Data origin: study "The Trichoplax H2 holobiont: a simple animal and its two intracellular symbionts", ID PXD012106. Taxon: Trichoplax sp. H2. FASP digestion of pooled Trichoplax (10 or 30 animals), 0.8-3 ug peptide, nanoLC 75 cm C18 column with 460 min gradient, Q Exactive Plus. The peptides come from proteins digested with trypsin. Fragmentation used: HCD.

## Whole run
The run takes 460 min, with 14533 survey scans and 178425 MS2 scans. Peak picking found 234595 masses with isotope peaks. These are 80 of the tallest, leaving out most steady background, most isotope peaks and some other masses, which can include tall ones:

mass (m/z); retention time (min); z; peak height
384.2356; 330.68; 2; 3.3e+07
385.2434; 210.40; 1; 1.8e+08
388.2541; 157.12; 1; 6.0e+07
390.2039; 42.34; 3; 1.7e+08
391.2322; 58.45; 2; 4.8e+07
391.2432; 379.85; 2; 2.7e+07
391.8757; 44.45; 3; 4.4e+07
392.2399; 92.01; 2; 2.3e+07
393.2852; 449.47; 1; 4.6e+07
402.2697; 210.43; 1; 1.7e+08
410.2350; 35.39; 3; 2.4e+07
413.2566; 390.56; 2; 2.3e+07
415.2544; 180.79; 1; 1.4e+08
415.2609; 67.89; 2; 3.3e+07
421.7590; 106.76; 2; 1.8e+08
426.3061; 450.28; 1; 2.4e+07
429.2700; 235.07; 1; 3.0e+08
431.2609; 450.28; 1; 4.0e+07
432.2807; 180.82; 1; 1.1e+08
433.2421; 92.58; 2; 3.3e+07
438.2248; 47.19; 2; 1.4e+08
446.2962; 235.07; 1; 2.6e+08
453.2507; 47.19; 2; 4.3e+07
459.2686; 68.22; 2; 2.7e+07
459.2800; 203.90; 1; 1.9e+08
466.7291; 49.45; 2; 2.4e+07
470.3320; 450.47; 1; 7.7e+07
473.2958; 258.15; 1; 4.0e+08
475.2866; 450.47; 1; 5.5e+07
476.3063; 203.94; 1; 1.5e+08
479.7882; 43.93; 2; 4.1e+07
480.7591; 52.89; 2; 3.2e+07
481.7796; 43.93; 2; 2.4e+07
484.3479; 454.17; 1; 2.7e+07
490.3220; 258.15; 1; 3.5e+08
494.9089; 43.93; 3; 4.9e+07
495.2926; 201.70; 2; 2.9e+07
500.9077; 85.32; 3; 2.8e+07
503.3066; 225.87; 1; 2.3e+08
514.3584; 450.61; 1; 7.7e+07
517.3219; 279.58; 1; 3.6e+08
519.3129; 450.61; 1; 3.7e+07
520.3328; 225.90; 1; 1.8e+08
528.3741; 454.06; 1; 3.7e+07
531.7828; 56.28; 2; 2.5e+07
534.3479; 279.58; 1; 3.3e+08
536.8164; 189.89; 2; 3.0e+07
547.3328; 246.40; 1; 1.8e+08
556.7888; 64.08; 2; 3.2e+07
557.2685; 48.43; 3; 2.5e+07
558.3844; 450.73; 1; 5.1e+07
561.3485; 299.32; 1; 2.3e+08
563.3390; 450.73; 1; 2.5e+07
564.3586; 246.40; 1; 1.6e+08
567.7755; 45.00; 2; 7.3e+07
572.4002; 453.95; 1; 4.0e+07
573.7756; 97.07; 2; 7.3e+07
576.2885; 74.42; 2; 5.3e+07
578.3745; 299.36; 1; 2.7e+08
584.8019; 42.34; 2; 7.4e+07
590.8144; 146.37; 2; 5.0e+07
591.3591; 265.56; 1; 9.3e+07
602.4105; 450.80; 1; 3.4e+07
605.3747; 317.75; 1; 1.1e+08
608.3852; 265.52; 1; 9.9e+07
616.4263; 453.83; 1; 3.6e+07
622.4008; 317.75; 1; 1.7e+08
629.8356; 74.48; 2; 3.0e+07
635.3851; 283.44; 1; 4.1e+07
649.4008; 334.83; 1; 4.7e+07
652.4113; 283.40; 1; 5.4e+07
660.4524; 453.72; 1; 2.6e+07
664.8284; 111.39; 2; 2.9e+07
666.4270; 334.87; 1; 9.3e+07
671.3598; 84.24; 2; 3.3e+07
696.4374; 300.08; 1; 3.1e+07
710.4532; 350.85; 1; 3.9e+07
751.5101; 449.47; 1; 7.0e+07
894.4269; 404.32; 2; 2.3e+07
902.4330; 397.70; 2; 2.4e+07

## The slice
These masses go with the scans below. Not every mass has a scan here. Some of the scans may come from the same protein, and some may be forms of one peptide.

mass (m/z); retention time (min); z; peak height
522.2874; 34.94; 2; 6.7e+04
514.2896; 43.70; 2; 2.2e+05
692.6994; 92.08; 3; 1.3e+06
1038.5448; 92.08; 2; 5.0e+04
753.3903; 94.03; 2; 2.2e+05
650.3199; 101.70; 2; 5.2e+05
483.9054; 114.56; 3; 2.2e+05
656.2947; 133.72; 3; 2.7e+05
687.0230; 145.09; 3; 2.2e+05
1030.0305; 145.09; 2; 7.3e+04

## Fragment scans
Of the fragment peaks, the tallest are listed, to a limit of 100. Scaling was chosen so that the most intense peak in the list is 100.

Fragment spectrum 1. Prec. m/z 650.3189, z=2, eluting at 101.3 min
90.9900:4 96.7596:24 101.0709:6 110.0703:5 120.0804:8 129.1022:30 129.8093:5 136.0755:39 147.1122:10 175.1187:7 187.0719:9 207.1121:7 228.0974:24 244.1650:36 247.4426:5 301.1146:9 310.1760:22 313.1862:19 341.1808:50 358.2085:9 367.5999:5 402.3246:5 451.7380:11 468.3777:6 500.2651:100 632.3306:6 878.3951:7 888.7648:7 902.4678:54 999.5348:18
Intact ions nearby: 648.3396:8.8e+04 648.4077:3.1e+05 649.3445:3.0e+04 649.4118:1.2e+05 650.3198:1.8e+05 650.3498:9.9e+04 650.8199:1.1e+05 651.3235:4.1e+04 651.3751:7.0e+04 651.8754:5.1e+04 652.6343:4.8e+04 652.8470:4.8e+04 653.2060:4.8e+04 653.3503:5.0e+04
Annotated peaks:
y1: 147.11
y2: 244.17
y3: 358.21
y8: 902.47
y8++: 451.74
y9: 999.53
y9++: 500.27
b2: 187.07
b3: 301.11
y1-H2O: 129.10
y3-NH3: 341.18
Imm-F: 120.08
Peptide: ADNPPSNFVNPK [near certain]
Source protein: Uncharacterized protein (TRIADDRAFT_61913, B3SCB6, Trichoplax adhaerens)

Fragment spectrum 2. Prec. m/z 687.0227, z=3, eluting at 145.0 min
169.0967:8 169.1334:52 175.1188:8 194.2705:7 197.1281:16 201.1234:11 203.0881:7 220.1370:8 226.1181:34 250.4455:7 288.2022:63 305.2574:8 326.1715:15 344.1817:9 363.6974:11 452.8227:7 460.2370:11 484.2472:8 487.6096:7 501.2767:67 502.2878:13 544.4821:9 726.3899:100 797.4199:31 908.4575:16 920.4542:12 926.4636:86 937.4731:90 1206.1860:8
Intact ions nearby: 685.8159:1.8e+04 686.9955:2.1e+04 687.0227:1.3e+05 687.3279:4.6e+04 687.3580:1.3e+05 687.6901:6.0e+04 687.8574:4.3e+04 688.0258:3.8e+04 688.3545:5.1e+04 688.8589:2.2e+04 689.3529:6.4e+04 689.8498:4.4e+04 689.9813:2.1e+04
Annotated peaks:
y1: 175.12
y5: 501.28
y7: 726.39
y7++: 363.70
y8: 797.42
y9: 926.46
b6++: 326.17
b9: 937.47
y5-NH3: 484.25
y9-H2O: 908.46
b9-NH3: 920.45
b9-H2O++: 460.24
a2: 197.13
int(PA): 169.10
int(PQ): 226.12
Peptide: [-17.0265]-QINSKPATNPVEAPQPATGR [very likely]
Source protein: Uncharacterized protein (TRIADDRAFT_61913, B3SCB6, Trichoplax adhaerens)

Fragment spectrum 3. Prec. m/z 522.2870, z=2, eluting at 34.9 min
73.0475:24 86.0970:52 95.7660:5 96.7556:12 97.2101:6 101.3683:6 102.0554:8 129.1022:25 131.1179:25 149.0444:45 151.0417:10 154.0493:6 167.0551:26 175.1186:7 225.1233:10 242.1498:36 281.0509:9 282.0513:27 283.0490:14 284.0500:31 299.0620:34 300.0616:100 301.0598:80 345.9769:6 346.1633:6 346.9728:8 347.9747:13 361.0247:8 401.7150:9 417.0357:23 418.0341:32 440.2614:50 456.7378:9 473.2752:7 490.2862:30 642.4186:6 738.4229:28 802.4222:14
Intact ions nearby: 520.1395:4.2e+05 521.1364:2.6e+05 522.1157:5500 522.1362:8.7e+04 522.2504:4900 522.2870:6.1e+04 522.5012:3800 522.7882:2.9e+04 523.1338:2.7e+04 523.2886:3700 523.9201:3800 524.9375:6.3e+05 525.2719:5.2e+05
Annotated peaks:
y1: 175.12
y4: 440.26
y7: 802.42
y7++: 401.72
b2: 242.15
y7-CH4SO: 738.42
y8-H2O++: 456.74
b2-NH3: 225.12
p-CH4SO++: 490.29
Imm-L/I: 86.10
Peptide: LQSM[+15.9949]KPAPR [very likely]
Source protein: Uncharacterized protein (TRIADDRAFT_61913, B3SCB6, Trichoplax adhaerens)

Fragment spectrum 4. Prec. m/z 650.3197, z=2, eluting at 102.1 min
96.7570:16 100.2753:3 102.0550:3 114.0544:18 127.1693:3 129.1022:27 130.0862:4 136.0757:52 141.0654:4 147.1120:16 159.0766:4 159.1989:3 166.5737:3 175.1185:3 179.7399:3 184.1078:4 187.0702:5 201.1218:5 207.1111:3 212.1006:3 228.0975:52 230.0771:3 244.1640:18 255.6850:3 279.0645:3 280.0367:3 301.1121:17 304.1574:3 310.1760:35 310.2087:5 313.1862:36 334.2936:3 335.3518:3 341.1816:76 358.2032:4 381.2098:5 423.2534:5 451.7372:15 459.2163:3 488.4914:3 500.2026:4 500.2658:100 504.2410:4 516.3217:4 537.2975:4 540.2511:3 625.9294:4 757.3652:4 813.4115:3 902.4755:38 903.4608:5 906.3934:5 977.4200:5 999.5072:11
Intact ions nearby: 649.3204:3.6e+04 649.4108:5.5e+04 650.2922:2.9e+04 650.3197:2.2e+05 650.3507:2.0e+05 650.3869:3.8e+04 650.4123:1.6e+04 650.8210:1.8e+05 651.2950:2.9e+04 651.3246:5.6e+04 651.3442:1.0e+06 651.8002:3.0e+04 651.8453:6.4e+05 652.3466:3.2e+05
Same precursor as scan 1. The peaks in common include scan 1's b2, b3, y1, y2, y3, y8, y8++ and y9++.
Annotated peaks:
y1: 147.11
y2: 244.16
y3: 358.20
y8: 902.48
y8++: 451.74
y9++: 500.27
b2: 187.07
b3: 301.11
y1-H2O: 129.10
y1-NH3: 130.09
y3-NH3: 341.18
a2: 159.08
int(NP-CO): 184.11
int(NP): 212.10
int(DN): 230.08
Peptide: ADNPPSNFVNPK [near certain]
Source protein: Uncharacterized protein (TRIADDRAFT_61913, B3SCB6, Trichoplax adhaerens)

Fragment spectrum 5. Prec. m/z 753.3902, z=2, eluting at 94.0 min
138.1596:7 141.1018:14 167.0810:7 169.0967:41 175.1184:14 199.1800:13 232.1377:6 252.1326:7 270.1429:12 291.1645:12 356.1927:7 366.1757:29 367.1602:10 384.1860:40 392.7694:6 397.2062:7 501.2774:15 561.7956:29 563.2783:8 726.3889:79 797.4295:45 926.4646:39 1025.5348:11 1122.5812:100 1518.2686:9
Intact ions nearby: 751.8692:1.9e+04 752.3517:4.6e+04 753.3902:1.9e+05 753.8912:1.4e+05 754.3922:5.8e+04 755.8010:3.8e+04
Relative to scan 2, this peptide measures about 553.28 Da lighter. The peaks in common include scan 2's y1, y5, y7, y8 and y9. Moved by the same mass: scan 2's b9 to 384.19 (b4 here).
Annotated peaks:
y1: 175.12
y2: 232.14
y5: 501.28
y7: 726.39
y8: 797.43
y9: 926.46
y10: 1025.53
y11: 1122.58
y11++: 561.80
b2: 169.10
b3: 270.14
b4: 384.19
b3-H2O: 252.13
b4-H2O: 366.18
b4-NH3: 367.16
b6-NH3: 563.28
a2: 141.10
a4: 356.19
int(PVEA): 397.21
Peptide: PATNPVEAPQPATGR [near certain]
Source protein: Uncharacterized protein (TRIADDRAFT_61913, B3SCB6, Trichoplax adhaerens)

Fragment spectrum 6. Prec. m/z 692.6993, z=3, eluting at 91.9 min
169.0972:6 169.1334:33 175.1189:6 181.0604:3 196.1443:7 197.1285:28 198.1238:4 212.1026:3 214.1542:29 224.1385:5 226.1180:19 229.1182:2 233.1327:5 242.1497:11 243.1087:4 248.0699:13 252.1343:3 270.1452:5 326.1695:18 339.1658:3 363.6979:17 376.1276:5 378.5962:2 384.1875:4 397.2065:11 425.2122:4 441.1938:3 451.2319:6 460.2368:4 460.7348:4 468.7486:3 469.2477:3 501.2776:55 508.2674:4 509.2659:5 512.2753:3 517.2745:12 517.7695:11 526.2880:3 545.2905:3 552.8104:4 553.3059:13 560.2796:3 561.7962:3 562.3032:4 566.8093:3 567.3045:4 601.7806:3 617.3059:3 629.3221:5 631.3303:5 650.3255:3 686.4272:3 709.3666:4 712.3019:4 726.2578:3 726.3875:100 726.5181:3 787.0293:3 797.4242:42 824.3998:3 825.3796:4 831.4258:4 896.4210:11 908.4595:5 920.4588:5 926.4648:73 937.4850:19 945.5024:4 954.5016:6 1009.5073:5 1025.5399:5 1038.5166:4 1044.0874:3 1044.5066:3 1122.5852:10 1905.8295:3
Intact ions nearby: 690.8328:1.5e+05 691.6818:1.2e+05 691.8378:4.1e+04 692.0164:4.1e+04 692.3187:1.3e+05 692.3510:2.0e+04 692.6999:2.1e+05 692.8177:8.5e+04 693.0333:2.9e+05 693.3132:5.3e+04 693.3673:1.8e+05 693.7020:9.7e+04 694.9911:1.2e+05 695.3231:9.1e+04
Against scan 2, the neutral mass is about 17.03 Da heavier. Shared peaks include scan 2's y1, y5, y7, y7++, y8 and y9. Shifted by that mass: scan 2's b9 to 954.50.
Annotated peaks:
y1: 175.12
y5: 501.28
y7: 726.39
y7++: 363.70
y8: 797.42
y9: 926.46
y10: 1025.54
y11: 1122.59
y11++: 561.80
b2: 242.15
b9: 954.50
y7-NH3: 709.37
y9-H2O: 908.46
b2-H2O: 224.14
b3-NH3: 339.17
b4-H2O: 425.21
b5-H2O: 553.31
b9-NH3: 937.49
b9-H2O++: 468.75
b10-H2O++: 517.27
b10-NH3++: 517.77
b11-H2O++: 566.81
b11-NH3++: 567.30
b12-H2O++: 631.33
a2: 214.15
int(PA): 169.10
int(PV-CO): 169.13
int(PV): 197.13
int(PQ-CO): 198.12
int(NP): 212.10
int(PQ): 226.12
int(VE): 229.12
int(PAT-H2O): 252.13
int(PAT): 270.15
int(PVE): 326.17
int(PATN): 384.19
int(PVEA): 397.21
b9-H2O++ 13C: 469.25
y11++ 13C: 562.30
Peptide: QINSKPATNPVEAPQPATGR [very likely]
Source protein: Uncharacterized protein (TRIADDRAFT_61913, B3SCB6, Trichoplax adhaerens)

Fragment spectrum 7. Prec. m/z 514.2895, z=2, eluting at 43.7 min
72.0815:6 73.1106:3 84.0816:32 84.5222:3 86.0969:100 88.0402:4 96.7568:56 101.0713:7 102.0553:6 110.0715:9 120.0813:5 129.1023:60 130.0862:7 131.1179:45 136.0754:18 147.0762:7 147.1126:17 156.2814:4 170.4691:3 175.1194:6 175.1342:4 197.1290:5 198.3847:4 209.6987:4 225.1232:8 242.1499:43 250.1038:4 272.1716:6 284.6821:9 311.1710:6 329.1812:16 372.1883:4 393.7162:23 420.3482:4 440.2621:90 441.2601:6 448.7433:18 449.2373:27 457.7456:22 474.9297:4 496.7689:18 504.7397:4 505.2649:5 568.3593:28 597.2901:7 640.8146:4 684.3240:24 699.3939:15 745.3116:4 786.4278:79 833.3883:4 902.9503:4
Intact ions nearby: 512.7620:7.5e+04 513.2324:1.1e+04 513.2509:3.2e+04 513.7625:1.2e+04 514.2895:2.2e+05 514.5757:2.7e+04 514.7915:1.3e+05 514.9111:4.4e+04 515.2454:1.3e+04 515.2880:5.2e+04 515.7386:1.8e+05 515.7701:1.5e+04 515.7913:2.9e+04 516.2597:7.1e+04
Against scan 3, the neutral mass is about 16.00 Da lighter. Shared peaks include scan 3's b2, y1 and y4. Shifted by that mass, divided by the ion's charge: that scan's y7 to 786.43, y7++ to 393.72.
Annotated peaks:
y1: 175.12
y2: 272.17
y4: 440.26
y5: 568.36
y5++: 284.68
y6: 699.39
y7: 786.43
y7++: 393.72
y8++: 457.75
b2: 242.15
b3: 329.18
y8-H2O++: 448.74
y8-NH3++: 449.24
b2-NH3: 225.12
b3-H2O: 311.17
Imm-K-NH3: 84.08
Imm-L/I: 86.10
Imm-Q: 101.07
Peptide: LQSMKPAPR [near certain]
Source protein: Uncharacterized protein (TRIADDRAFT_61913, B3SCB6, Trichoplax adhaerens)

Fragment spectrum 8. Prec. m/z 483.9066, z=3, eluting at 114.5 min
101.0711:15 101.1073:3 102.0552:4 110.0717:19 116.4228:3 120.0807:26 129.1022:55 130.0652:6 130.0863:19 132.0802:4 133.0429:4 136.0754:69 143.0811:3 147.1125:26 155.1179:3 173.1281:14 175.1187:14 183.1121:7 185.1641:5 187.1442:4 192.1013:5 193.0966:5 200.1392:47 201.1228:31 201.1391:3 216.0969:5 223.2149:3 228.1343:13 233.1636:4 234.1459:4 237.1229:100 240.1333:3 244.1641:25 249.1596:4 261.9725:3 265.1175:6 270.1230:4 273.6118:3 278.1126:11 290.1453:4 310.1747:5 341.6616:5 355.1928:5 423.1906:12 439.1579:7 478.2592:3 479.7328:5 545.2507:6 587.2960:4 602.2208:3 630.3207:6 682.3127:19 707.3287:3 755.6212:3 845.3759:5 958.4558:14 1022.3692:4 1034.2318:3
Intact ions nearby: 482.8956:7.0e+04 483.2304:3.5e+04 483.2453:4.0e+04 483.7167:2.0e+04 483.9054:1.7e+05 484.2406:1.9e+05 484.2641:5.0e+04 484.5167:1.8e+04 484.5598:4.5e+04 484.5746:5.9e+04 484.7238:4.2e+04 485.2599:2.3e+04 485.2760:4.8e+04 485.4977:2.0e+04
Annotated peaks:
y1: 147.11
y2: 244.16
y5: 545.25
y6: 682.31
y6++: 341.66
y7: 845.38
y7++: 423.19
y8: 958.46
y8++: 479.73
b2: 265.12
y1-H2O: 129.10
y1-NH3: 130.09
y3-H2O: 355.19
a2: 237.12
int(NI-CO): 200.14
int(NI): 228.13
int(YN): 278.11
int(HGDE): 439.16
Imm-K: 101.11
Imm-E: 102.06
Imm-H: 110.07
Imm-Y: 136.08
Peptide: TYNILYHGDEPK [near certain]
Source protein: Uncharacterized protein (TRIADDRAFT_61913, B3SCB6, Trichoplax adhaerens)

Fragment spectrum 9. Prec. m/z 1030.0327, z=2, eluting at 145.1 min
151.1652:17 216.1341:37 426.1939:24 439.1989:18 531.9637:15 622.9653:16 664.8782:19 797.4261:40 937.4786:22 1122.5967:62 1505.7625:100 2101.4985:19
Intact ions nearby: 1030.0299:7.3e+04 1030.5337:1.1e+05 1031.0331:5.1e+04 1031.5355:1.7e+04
Compared with scan 6, this peptide measures about 17.03 Da lighter. Recurring here: scan 6's y8 and y11. Moved by the same mass: scan 6's b9 to 937.48.
Annotated peaks:
y8: 797.43
y11: 1122.60
y15: 1505.76
b4: 426.19
b9: 937.48
int(SK): 216.13
Peptide: [-17.0265]-QINSKPATNPVEAPQPATGR [toss-up]
Source protein: Uncharacterized protein (TRIADDRAFT_61913, B3SCB6, Trichoplax adhaerens), if the peptide is right

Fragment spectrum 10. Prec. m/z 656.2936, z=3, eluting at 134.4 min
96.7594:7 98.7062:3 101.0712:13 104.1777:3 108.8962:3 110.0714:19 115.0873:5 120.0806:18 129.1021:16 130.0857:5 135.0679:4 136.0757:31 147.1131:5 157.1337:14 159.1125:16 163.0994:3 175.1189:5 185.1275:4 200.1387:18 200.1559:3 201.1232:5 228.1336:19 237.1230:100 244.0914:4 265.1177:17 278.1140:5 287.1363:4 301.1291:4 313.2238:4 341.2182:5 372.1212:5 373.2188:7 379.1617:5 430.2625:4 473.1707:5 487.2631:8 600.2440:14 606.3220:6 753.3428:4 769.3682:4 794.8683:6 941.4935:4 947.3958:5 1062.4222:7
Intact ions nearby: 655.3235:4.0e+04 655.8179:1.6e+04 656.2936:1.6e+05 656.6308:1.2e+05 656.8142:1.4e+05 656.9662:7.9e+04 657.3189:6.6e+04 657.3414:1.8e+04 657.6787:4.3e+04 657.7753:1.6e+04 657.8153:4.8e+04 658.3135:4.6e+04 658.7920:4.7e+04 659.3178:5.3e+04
Annotated peaks:
y1: 175.12
y3: 373.22
y4: 487.26
y8: 947.40
y9: 1062.42
y10++: 600.24
y13++: 794.87
b2: 265.12
b3: 379.16
a2: 237.12
int(NI-CO): 200.14
int(NI): 228.13
int(EN): 244.09
int(YN): 278.11
int(YH): 301.13
int(NIL): 341.22
Imm-H: 110.07
Imm-Y: 136.08
Peptide: TYNILYHDDSEENPTR [very likely]
Source protein: Uncharacterized protein (TRIADDRAFT_61913, B3SCB6, Trichoplax adhaerens)

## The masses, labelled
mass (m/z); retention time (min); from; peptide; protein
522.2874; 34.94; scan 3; LQSM[+15.9949]KPAPR; Uncharacterized protein (B3SCB6)
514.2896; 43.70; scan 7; LQSMKPAPR; Uncharacterized protein (B3SCB6)
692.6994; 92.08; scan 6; QINSKPATNPVEAPQPATGR; Uncharacterized protein (B3SCB6)
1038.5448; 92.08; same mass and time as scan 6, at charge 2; QINSKPATNPVEAPQPATGR; Uncharacterized protein (B3SCB6)
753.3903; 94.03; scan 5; PATNPVEAPQPATGR; Uncharacterized protein (B3SCB6)
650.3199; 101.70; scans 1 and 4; ADNPPSNFVNPK; Uncharacterized protein (B3SCB6)
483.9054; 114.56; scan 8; TYNILYHGDEPK; Uncharacterized protein (B3SCB6)
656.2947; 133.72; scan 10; TYNILYHDDSEENPTR; Uncharacterized protein (B3SCB6)
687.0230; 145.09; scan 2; [-17.0265]-QINSKPATNPVEAPQPATGR; Uncharacterized protein (B3SCB6)
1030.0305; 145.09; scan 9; [-17.0265]-QINSKPATNPVEAPQPATGR (uncertain); Uncharacterized protein (B3SCB6), if the peptide is right

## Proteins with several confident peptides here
- Scans 1, 2, 3, 4, 5, 6, 7, 8 and 10: 6 peptides of Uncharacterized protein (TRIADDRAFT_61913, B3SCB6, Trichoplax adhaerens). These scans cover residues 67-78, 109-120 and 130-174 of its 335 residues. Scan 9 may belong here too.